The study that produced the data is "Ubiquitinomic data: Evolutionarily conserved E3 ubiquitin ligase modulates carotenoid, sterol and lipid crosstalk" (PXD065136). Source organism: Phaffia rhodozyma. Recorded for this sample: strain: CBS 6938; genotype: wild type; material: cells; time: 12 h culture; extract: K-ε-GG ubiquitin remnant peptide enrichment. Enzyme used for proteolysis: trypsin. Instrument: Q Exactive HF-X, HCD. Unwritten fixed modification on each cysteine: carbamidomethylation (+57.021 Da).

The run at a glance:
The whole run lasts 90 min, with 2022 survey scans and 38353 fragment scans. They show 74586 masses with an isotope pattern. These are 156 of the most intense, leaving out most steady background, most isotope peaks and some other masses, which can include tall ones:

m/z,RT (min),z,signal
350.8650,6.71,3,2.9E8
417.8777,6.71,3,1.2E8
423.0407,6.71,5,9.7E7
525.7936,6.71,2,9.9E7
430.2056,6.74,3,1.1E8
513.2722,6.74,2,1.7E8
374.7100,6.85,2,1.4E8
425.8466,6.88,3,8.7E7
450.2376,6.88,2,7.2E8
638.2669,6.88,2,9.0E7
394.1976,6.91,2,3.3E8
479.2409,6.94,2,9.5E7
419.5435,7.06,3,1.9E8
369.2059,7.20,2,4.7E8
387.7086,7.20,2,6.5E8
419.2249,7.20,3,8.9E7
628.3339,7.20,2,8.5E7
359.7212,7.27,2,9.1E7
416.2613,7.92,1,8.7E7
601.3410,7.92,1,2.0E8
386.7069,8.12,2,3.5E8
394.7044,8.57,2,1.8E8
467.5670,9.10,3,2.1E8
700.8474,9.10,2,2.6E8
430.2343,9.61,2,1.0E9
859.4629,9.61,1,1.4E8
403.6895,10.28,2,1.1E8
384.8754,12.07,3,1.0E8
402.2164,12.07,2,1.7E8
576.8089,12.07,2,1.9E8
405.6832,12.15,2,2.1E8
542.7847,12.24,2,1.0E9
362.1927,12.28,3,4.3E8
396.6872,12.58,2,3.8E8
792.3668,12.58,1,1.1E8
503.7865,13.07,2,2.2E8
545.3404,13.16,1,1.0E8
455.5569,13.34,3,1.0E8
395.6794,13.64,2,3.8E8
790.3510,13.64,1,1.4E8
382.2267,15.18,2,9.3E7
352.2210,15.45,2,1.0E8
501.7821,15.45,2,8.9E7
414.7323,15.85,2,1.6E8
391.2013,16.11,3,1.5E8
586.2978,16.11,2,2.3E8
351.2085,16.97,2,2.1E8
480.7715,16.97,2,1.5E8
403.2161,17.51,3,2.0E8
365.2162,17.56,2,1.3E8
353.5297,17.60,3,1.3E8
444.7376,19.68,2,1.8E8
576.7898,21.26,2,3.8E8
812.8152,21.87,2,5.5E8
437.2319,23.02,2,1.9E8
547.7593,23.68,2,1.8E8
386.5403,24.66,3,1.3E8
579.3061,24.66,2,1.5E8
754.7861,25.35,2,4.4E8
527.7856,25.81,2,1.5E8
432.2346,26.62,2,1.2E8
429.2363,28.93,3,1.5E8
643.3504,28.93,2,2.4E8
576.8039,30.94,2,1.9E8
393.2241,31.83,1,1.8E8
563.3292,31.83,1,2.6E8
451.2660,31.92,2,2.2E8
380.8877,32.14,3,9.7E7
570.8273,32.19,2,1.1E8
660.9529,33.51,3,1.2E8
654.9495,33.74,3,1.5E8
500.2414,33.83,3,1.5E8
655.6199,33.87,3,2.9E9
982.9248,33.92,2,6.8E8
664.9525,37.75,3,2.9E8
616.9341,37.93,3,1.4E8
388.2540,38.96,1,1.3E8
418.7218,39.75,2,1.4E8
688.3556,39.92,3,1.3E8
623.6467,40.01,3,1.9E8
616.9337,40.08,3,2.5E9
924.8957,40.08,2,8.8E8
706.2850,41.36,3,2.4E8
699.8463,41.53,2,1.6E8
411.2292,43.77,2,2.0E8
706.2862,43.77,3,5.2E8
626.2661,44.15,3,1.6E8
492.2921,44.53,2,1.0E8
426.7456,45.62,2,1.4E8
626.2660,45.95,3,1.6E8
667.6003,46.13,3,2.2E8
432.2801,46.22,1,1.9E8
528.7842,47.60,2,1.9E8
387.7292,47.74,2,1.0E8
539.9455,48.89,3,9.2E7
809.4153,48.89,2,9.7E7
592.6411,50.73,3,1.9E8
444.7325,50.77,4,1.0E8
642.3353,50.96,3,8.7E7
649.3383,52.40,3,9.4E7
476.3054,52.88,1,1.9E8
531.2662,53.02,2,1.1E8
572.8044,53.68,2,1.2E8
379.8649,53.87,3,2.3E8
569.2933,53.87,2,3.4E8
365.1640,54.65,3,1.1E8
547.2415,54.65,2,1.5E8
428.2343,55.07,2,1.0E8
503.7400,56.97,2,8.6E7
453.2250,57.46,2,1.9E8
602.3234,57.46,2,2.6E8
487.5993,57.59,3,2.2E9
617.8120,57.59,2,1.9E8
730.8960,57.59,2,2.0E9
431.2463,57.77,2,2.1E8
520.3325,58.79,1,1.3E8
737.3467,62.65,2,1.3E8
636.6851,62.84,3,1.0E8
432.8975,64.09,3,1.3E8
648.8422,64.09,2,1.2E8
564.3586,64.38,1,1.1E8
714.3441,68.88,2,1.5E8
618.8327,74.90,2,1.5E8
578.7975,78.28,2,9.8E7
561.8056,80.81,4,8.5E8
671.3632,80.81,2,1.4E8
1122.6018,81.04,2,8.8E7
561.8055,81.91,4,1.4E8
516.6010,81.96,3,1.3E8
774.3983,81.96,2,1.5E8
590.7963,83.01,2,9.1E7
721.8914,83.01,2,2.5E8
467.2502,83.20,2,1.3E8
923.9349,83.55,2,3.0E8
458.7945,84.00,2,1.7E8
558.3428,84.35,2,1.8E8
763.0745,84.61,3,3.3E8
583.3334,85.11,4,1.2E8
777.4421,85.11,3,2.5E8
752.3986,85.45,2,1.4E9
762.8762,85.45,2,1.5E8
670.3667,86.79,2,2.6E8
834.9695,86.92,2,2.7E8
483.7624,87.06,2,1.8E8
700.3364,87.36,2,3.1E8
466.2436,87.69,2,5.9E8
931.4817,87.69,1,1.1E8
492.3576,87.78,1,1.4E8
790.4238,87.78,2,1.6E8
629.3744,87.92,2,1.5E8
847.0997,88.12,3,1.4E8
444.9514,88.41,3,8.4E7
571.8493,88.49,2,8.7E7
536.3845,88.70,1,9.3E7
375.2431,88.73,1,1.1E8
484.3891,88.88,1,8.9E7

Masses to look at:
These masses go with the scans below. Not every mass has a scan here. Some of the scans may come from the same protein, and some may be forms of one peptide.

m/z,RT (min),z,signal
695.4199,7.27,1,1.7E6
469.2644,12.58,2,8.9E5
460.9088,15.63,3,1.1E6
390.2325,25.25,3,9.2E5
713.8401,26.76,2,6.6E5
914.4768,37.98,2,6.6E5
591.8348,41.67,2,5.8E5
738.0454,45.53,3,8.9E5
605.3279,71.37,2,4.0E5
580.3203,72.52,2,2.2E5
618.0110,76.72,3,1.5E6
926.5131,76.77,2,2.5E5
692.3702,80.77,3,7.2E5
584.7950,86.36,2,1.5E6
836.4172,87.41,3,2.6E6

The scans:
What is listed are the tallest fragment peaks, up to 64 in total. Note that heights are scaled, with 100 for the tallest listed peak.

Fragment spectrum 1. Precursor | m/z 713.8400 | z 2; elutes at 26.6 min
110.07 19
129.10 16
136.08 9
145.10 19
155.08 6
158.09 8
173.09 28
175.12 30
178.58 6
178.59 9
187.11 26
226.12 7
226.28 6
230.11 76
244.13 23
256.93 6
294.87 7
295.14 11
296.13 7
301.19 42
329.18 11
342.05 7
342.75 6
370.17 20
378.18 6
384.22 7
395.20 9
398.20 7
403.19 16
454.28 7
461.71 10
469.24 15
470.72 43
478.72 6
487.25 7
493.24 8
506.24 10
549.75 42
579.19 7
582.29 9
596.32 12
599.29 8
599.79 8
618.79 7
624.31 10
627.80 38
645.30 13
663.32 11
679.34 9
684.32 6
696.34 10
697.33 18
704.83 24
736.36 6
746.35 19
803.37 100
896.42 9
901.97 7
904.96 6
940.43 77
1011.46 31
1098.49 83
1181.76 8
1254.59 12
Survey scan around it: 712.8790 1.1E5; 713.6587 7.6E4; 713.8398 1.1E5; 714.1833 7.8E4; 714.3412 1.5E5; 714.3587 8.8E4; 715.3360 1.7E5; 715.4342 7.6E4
Peak annotations: y1 +R at 175.12; y3 +GY at 395.20; y5 +SY at 645.30; y6 +T at 746.35; y7 +G at 803.37; y8 +H at 940.43; y8++ at 470.72; y9 +A at 1011.46; y9++ at 506.24; y10 +S at 1098.49; y10++ at 549.75; y11++ +V at 599.29; y12 +G at 1254.59; y12++ at 627.80; y13++ +A at 663.32; b2 +TA at 173.09; b3 +G at 230.11; b4 +V at 329.18; b6 +SA at 487.25; b7 +H at 624.31; y1-NH3 at 158.09; y3-NH3 at 378.18; y8-H2O++ at 461.71; y12-H2O++ at 618.79; b2-H2O at 155.08; b5-H2O at 398.20; b6-H2O at 469.24; a2 at 145.10; a4 at 301.19; a7 at 596.32; parent-H2O++ at 704.83; int(VS) at 187.11; int(GVS-H2O) at 226.12; int(GVS) at 244.13; int(SAH) at 296.13; imm H at 110.07; imm Y at 136.08; y11++ iso1 at 599.79
What it could be:
  TAGVSAHGTSYGYR	confident

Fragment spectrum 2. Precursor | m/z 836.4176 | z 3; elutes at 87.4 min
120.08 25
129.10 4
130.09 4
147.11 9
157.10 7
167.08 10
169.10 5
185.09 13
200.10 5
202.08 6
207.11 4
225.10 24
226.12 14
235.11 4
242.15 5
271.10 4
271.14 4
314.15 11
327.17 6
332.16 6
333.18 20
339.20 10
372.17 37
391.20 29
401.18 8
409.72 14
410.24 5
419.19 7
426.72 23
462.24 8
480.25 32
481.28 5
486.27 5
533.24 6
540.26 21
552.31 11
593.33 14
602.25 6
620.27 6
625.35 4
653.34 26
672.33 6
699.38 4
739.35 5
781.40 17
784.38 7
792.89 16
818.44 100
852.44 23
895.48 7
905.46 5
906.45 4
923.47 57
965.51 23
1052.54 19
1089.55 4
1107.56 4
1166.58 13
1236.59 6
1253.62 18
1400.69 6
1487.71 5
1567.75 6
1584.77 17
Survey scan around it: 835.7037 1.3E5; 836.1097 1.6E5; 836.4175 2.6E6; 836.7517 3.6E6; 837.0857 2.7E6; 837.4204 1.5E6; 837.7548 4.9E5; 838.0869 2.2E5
Peak annotations: y1 +K at 147.11; y3 +GE at 333.18; y4 +F at 480.25; y5 +I at 593.33; y7 +PQ at 818.44; y7++ at 409.72; y8 +F at 965.51; y9 +S at 1052.54; y10 +N at 1166.58; y11 +S at 1253.62; y12 +F at 1400.69; y13 +S at 1487.71; y14 +P at 1584.77; y14++ at 792.89; b2 +SH at 225.10; b3 +F at 372.17; b5 +PA at 540.26; b6 +I at 653.34; b6++ at 327.17; b7 +Q at 781.40; b7++ at 391.20; b8 +A at 852.44; b8++ at 426.72; b9 +A at 923.47; b9++ at 462.24; b11 +PS at 1107.56; y1-H2O at 129.10; y1-NH3 at 130.09; y14-NH3 at 1567.75; y14-NH3++ at 784.38; b9-H2O at 905.46; b9-NH3 at 906.45; b11-H2O at 1089.55; a6 at 625.35; a9 at 895.48; int(PS-CO) at 157.10; int(PS-H2O) at 167.08; int(PA) at 169.10; int(PS) at 185.09; int(QA) at 200.10; int(SN) at 202.08; int(SF-CO) at 207.11; int(PQ) at 226.12; int(SF) at 235.11; int(IQ) at 242.15; int(QAA) at 271.14; int(PSF-H2O) at 314.15; int(PSF) at 332.16; int(PQI) at 339.20; int(PAIQ) at 410.24; int(PSFS) at 419.19; int(FPQI) at 486.27; int(PSFSN) at 533.24; int(PAIQAA) at 552.31; int(PSFSNS) at 620.27; int(PQIFGE) at 672.33; imm F at 120.08
What it could be:
  SHFPAIQAAPSFSNSFPQIFGEK	confident

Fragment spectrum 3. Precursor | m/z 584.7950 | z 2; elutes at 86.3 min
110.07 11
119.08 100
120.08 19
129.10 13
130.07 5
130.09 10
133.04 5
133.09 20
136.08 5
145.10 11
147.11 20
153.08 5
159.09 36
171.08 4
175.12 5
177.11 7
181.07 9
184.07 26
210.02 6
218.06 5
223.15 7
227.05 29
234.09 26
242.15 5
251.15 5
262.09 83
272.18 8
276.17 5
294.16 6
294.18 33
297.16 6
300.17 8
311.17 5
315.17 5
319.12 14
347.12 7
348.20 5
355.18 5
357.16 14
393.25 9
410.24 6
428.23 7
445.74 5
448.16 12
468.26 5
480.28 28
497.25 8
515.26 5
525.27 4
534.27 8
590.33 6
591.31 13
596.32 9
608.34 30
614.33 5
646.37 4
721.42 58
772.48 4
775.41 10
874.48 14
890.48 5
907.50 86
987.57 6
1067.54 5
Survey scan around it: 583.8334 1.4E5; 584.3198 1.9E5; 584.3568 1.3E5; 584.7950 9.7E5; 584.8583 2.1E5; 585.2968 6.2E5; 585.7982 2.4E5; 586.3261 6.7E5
Peak annotations: y1 +K at 147.11; y2 +F at 294.18; y3 +V at 393.25; y4 +S at 480.28; y5 +Q at 608.34; y6 +L at 721.42; y7 +W at 907.50; y8 +C at 1067.54; y8++ at 534.27; b2 +TC at 262.09; b3 +W at 448.16; y1-H2O at 129.10; y1-NH3 at 130.09; y2-H2O at 276.17; y5-H2O at 590.33; y5-NH3 at 591.31; y7-NH3 at 890.48; y7-NH3++ at 445.74; y8-H2O++ at 525.27; a2 at 234.09; int(LQ) at 242.15; int(WL-CO) at 272.18; int(QSV-H2O) at 297.16; int(WL) at 300.17; int(QSV) at 315.17; int(CW-CO) at 319.12; int(CW) at 347.12; int(WLQ) at 428.23; int(WLQS) at 515.26; imm F at 120.08; imm C(cam) at 133.04; imm W at 159.09
What it could be:
  TCWLQSVFK	confident

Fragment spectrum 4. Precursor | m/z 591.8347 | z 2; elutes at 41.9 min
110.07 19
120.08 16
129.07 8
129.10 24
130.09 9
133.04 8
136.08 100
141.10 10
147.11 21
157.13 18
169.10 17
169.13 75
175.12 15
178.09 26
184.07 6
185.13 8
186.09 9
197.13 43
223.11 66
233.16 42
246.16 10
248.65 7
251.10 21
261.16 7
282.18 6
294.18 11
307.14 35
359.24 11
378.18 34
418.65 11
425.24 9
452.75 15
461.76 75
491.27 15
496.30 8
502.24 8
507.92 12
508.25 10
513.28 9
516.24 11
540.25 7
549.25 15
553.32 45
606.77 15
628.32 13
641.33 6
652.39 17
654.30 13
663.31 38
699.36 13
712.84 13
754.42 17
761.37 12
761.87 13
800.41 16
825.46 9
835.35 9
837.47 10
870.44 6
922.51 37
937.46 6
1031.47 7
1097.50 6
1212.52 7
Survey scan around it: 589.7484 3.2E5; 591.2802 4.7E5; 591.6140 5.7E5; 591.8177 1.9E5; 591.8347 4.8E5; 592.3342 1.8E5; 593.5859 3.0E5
Peak annotations: y1 +K at 147.11; y5 at 513.28; y7 +LQ at 754.42; y8 +A at 825.46; y9 +P at 922.51; y9++ at 461.76; b2 +FI at 261.16; y1-H2O at 129.10; y1-NH3 at 130.09; y9-H2O++ at 452.75; a2 at 233.16; int(IPA) at 282.18; imm H at 110.07; imm F at 120.08
What it could be:
  FIPALQGAHTK	confident

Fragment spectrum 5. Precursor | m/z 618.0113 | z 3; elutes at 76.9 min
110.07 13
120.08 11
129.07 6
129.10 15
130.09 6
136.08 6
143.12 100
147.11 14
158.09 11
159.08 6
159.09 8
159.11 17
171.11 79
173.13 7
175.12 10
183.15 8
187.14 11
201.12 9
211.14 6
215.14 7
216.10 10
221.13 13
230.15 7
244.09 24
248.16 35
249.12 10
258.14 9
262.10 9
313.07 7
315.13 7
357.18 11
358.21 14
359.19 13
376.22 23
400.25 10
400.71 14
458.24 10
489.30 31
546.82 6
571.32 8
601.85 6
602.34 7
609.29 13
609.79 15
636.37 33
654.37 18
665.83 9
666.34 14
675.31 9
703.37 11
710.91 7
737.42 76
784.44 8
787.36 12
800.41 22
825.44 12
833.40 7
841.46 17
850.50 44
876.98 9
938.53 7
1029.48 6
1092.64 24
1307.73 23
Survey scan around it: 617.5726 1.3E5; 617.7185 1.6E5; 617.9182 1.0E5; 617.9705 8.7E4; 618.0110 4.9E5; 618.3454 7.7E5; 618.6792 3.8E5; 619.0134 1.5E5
Peak annotations: y1 +K at 147.11; y2 +T at 248.16; y3 +Q at 376.22; y4 +L at 489.30; y5 +F at 636.37; y6 +T at 737.42; y7 +I at 850.50; y8 +K(+114.04) at 1092.64; y8++ at 546.82; y10 +SQ at 1307.73; y10++ at 654.37; y11++ +L at 710.91; y14++ +SSS at 841.46; y15++ +A at 876.98; b2 +VA at 171.11; b3 +S at 258.14; y1-H2O at 129.10; y1-NH3 at 130.09; y3-H2O at 358.21; y3-NH3 at 359.19; y9-H2O++ at 601.85; y9-NH3++ at 602.34; a2 at 143.12; a3 at 230.15; int(AS) at 159.08; int(SL-CO) at 173.13; int(IT-CO) at 187.14; int(SL) at 201.12; int(IT) at 215.14; int(SQ) at 216.10; int(TF-CO) at 221.13; int(SSS-H2O) at 244.09; int(TF) at 249.12; int(SSS) at 262.10; int(SQK(+114.04)) at 458.24; int(LSQK(+114.04)) at 571.32; imm F at 120.08
What it could be:
  VASSSLSQK(+114.04)ITFLQTK	confident

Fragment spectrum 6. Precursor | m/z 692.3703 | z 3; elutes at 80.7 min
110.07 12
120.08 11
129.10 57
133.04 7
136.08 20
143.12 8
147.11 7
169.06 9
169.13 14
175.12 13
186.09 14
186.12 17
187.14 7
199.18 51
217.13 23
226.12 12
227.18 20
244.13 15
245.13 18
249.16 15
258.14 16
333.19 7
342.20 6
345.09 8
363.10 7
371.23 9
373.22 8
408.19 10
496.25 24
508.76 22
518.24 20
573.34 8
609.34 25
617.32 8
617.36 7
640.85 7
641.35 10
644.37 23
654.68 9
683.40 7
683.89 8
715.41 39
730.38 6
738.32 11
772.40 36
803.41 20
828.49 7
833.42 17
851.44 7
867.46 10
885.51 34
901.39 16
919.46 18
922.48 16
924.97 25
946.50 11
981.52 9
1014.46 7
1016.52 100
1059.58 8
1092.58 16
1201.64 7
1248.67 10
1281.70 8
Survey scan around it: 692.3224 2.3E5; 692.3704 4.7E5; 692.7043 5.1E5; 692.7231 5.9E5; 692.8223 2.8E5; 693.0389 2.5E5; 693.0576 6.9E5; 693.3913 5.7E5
Peak annotations: y1 +R at 175.12; y3 +TG at 333.19; y4 +Y at 496.25; y5 +L at 609.34; y6 +Y at 772.40; y7 +F at 919.46; y8 +P at 1016.52; y8++ at 508.76; y10 +GK at 1201.64; y13++ +FEQ at 803.41; y14++ +K at 867.46; y15++ +D at 924.97; y16++ +L at 981.52; y16+++ at 654.68; b2 +IL at 227.18; b3 +D at 342.20; b5 +KF at 617.36; b9 at 1059.58; b15++ at 922.48; a2 at 199.18; int(GK) at 186.12; int(PF-CO) at 217.13; int(DK) at 244.13; int(PF) at 245.13; int(PFY) at 408.19; imm F at 120.08; imm Y at 136.08
What it could be:
  ILDKFEQGKPFYLYTGR	confident
Further peaks fit a co-eluting peptide: GQSVLIHTGAGAVGIAANQLAK (3+, m/z 692.72): y1 at 147.11; b2 at 186.09; y5 at 573.34; y6 at 644.37; y7 at 715.41; y8 at 828.49; y9 at 885.51; b12 at 1092.58; b14 at 1248.67

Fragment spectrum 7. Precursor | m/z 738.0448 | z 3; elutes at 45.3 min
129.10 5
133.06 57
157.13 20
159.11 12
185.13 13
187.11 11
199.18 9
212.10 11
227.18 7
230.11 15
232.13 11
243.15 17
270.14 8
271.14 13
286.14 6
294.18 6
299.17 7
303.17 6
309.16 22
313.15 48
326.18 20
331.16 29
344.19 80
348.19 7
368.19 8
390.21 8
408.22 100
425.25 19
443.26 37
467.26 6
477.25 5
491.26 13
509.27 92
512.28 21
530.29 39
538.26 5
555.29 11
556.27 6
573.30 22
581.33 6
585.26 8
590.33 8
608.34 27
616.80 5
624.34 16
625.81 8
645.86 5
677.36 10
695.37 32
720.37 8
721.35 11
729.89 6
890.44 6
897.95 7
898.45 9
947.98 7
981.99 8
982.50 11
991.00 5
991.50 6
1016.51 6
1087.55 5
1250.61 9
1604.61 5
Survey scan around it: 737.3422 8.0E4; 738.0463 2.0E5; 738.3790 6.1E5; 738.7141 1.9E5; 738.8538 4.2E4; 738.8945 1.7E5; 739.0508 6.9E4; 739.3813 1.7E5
Peak annotations: -
What it could be: no confident match

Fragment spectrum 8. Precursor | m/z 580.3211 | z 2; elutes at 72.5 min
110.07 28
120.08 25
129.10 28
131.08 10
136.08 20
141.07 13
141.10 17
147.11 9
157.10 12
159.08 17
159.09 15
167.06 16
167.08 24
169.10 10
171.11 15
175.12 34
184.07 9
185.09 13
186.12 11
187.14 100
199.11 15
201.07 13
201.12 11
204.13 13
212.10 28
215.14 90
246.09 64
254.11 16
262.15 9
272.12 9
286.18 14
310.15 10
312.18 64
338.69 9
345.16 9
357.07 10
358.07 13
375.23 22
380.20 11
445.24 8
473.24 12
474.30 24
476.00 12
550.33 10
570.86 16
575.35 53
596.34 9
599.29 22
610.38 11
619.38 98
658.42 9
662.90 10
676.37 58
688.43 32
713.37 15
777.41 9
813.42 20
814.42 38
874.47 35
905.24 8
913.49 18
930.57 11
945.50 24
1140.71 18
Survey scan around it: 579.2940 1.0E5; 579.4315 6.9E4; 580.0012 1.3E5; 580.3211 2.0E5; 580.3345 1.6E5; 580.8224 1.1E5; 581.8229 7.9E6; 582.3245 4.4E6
Peak annotations: y1 +K at 147.11; y2 +G at 204.13; y6 at 676.37; y6++ at 338.69; y7 +T at 777.41; y8 +P at 874.47; y9 +A at 945.50; b2 +TL at 215.14; b3 +A at 286.18; y1-H2O at 129.10; y2-H2O at 186.12; y7-H2O++ at 380.20; a2 at 187.14; int(PFLD) at 473.24; imm F at 120.08
What it could be:
  TLAPTPFLDGK	confident

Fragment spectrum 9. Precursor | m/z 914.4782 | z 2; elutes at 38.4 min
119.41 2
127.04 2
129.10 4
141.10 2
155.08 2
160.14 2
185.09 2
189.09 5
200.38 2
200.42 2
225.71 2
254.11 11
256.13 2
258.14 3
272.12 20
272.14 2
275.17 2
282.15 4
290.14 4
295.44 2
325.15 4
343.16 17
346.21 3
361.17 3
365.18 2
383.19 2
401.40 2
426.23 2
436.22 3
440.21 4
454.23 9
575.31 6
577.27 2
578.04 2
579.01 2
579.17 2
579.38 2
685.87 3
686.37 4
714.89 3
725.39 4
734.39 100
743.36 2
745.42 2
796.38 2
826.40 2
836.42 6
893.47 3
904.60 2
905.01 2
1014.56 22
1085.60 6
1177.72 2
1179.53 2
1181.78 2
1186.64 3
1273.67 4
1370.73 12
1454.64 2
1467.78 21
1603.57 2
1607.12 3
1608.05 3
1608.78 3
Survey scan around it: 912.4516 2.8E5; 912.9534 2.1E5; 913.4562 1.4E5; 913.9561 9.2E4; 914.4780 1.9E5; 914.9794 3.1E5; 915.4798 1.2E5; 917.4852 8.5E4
Peak annotations: y2 +QK at 275.17; y3 +A at 346.21; y5 +TQ at 575.31; y7 +GI at 745.42; y10 +PAT at 1014.56; y11 +A at 1085.60; y12 +T at 1186.64; y13 +S at 1273.67; y14 +P at 1370.73; y14++ at 685.87; y15 +P at 1467.78; y15++ at 734.39; b2 +ST at 189.09; b3 +T at 290.14; b4 +A at 361.17; b8 at 743.36; y1-H2O at 129.10; y2-NH3 at 258.14; y15-H2O++ at 725.39; b3-H2O at 272.12; b4-H2O at 343.16; b5-H2O at 440.21; b9-H2O at 796.38; int(PS) at 185.09; int(PPS) at 282.15; int(PPST) at 383.19; int(PPSTA) at 454.23; y14++ iso1 at 686.37
What it could be:
  STTAPPSTAPATGITQAQK	confident

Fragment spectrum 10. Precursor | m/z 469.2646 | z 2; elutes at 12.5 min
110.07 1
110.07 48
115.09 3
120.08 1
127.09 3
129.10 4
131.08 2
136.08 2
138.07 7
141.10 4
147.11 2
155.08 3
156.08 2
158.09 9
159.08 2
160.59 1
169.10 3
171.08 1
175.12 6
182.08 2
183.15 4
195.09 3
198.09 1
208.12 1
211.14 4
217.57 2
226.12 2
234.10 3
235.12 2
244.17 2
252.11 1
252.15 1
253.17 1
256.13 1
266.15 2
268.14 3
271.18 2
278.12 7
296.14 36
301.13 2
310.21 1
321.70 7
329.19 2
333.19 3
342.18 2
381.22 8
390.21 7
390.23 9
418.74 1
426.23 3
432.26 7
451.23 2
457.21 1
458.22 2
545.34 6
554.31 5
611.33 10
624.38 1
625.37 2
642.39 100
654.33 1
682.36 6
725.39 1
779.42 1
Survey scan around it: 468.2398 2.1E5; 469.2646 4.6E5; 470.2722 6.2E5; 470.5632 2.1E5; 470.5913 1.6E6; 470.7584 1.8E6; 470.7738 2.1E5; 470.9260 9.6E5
Peak annotations: y1 +R at 175.12; y3 +GT at 333.19; y4 +V at 432.26; y5 +L at 545.34; y6 +P at 642.39; y6++ at 321.70; y7++ +H at 390.23; y8++ +G at 418.74; b2 +TG at 159.08; b3 +H at 296.14; y1-NH3 at 158.09; y4-NH3++ at 208.12; y6-H2O at 624.38; y6-NH3 at 625.37; y7-H2O++ at 381.22; b3-H2O at 278.12; a2 at 131.08; a3 at 268.14; int(PL-CO) at 183.15; int(GH) at 195.09; int(PL) at 211.14; int(HP) at 235.12; int(PLV) at 310.21; imm H at 110.07
What it could be:
  TGHPLVGTR	confident

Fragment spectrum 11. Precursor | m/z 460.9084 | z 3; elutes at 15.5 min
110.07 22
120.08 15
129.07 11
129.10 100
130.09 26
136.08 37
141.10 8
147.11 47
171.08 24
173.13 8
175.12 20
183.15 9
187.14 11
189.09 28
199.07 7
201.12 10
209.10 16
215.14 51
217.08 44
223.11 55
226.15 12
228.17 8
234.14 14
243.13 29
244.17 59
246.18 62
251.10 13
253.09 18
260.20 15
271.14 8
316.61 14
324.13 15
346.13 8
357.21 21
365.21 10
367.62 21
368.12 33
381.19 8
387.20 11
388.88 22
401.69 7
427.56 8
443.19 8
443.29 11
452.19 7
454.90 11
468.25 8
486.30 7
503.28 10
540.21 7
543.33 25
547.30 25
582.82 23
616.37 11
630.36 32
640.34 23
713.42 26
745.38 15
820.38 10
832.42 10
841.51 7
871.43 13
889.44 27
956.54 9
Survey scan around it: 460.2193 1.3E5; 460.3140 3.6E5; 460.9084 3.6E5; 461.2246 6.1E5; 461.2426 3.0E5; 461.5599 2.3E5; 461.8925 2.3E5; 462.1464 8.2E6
Peak annotations: y1 +K at 147.11; y2 +V at 246.18; y4 +QE at 503.28; y5 +L at 616.37; y6 +P at 713.42; y6++ at 357.21; y7 +K at 841.51; y8 +D at 956.54; y9++ +H at 547.30; y9+++ at 365.21; y10++ +A at 582.82; y10+++ at 388.88; y11++ +D at 640.34; b2 +TD at 217.08; b5 +AHD at 540.21; y1-H2O at 129.10; y1-NH3 at 130.09; y2-H2O at 228.17; b2-H2O at 199.07; a2 at 189.09; parent-H2O+++ at 454.90; int(DAH) at 324.13; int(HDK) at 381.19; int(PLQE) at 468.25; imm H at 110.07
What it could be:
  TDAHDKPLQEVK	confident

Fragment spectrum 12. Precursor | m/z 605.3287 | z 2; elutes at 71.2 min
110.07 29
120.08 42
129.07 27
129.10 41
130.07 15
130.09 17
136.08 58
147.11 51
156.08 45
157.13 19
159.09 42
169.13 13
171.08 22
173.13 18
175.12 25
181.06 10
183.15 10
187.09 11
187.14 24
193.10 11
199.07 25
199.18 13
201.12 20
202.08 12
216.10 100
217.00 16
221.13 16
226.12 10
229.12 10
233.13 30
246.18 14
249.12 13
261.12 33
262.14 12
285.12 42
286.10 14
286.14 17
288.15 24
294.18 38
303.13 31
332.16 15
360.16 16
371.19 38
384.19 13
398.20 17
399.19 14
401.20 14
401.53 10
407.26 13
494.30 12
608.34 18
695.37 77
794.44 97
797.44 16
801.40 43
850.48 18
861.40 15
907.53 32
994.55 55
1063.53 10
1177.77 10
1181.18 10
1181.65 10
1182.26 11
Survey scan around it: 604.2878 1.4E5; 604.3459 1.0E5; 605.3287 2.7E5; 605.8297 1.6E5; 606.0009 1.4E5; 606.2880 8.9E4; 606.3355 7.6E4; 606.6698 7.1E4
Peak annotations: y1 +K at 147.11; y2 +F at 294.18; y3 +I at 407.26; y4 +S at 494.30; y5 +N at 608.34; y6 +S at 695.37; y7 +V at 794.44; y8 +L at 907.53; y9 +S at 994.55; b2 +TN at 216.10; b3 +S at 303.13; b10 at 1063.53; y1-H2O at 129.10; y1-NH3 at 130.09; b2-NH3 at 199.07; b3-H2O at 285.12; b3-NH3 at 286.10; b4-H2O at 398.20; b4-NH3 at 399.19; int(SL-CO) at 173.13; int(SL) at 201.12; int(NS) at 202.08; imm F at 120.08
What it could be:
  TNSLVSNSIFK	confident

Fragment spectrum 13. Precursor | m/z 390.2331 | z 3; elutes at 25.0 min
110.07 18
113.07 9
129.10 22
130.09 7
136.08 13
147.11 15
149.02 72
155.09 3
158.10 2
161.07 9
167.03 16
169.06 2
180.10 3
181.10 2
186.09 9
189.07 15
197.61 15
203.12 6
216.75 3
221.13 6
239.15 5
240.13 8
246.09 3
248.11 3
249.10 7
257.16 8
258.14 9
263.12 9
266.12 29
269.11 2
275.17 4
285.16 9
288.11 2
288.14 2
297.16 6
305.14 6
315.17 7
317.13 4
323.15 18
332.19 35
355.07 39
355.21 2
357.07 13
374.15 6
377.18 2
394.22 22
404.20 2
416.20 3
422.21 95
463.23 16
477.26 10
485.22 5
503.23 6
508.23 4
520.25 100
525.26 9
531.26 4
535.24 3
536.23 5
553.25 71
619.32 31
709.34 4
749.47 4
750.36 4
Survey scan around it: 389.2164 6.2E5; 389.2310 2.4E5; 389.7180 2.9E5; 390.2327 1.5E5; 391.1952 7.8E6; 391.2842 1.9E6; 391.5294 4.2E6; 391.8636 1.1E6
Peak annotations: -
What it could be: no reliable match

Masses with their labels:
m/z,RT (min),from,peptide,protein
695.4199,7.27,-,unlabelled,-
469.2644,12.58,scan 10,TGHPLVGTR,Pleckstrin homology-like domain (A0A0F7SP34)
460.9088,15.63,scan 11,TDAHDKPLQEVK,Peptidyl-prolyl cis-trans isomerase (A0A0F7SHF3)
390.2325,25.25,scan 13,unlabelled,-
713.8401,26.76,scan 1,TAGVSAHGTSYGYR,Pleckstrin homology-like domain (A0A0F7SP34)
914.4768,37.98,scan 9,STTAPPSTAPATGITQAQK,"Tryptophan--tRNA ligase, cytoplasmic (A0A0F7SF81)"
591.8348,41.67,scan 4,FIPALQGAHTK,"Tryptophan--tRNA ligase, cytoplasmic (A0A0F7SF81)"
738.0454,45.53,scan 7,unlabelled,-
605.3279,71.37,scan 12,TNSLVSNSIFK,Pleckstrin homology-like domain (A0A0F7SP34)
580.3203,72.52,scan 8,TLAPTPFLDGK,Peptidyl-prolyl cis-trans isomerase (A0A0F7SHF3)
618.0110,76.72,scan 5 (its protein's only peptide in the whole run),VASSSLSQK(+114.04)ITFLQTK,PEX14 (rests on one peptide)
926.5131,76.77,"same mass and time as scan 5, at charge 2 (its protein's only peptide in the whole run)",VASSSLSQK(+114.04)ITFLQTK,PEX14 (rests on one peptide)
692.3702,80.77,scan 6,ILDKFEQGKPFYLYTGR,"Tryptophan--tRNA ligase, cytoplasmic (A0A0F7SF81)"
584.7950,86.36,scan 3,TCWLQSVFK,"Tryptophan--tRNA ligase, cytoplasmic (A0A0F7SF81)"
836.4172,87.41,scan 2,SHFPAIQAAPSFSNSFPQIFGEK,"Tryptophan--tRNA ligase, cytoplasmic (A0A0F7SF81)"

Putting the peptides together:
- Scans 1, 10 and 12: 3 peptides of Pleckstrin homology-like domain (A0A0F7SP34, Phaffia rhodozyma). These scans cover residues 58-68, 494-507 and 707-715 of its 1609 residues.
- Scans 2, 3, 4, 6 and 9: 5 peptides of Tryptophan--tRNA ligase, cytoplasmic (A0A0F7SF81, Phaffia rhodozyma). These scans cover residues 179-197, 276-292, 310-318, 410-432 and 471-481 of its 615 residues.
- Scans 8 and 11: 2 peptides of Peptidyl-prolyl cis-trans isomerase (A0A0F7SHF3, Phaffia rhodozyma). These scans cover residues 107-117 and 139-150 of its 161 residues.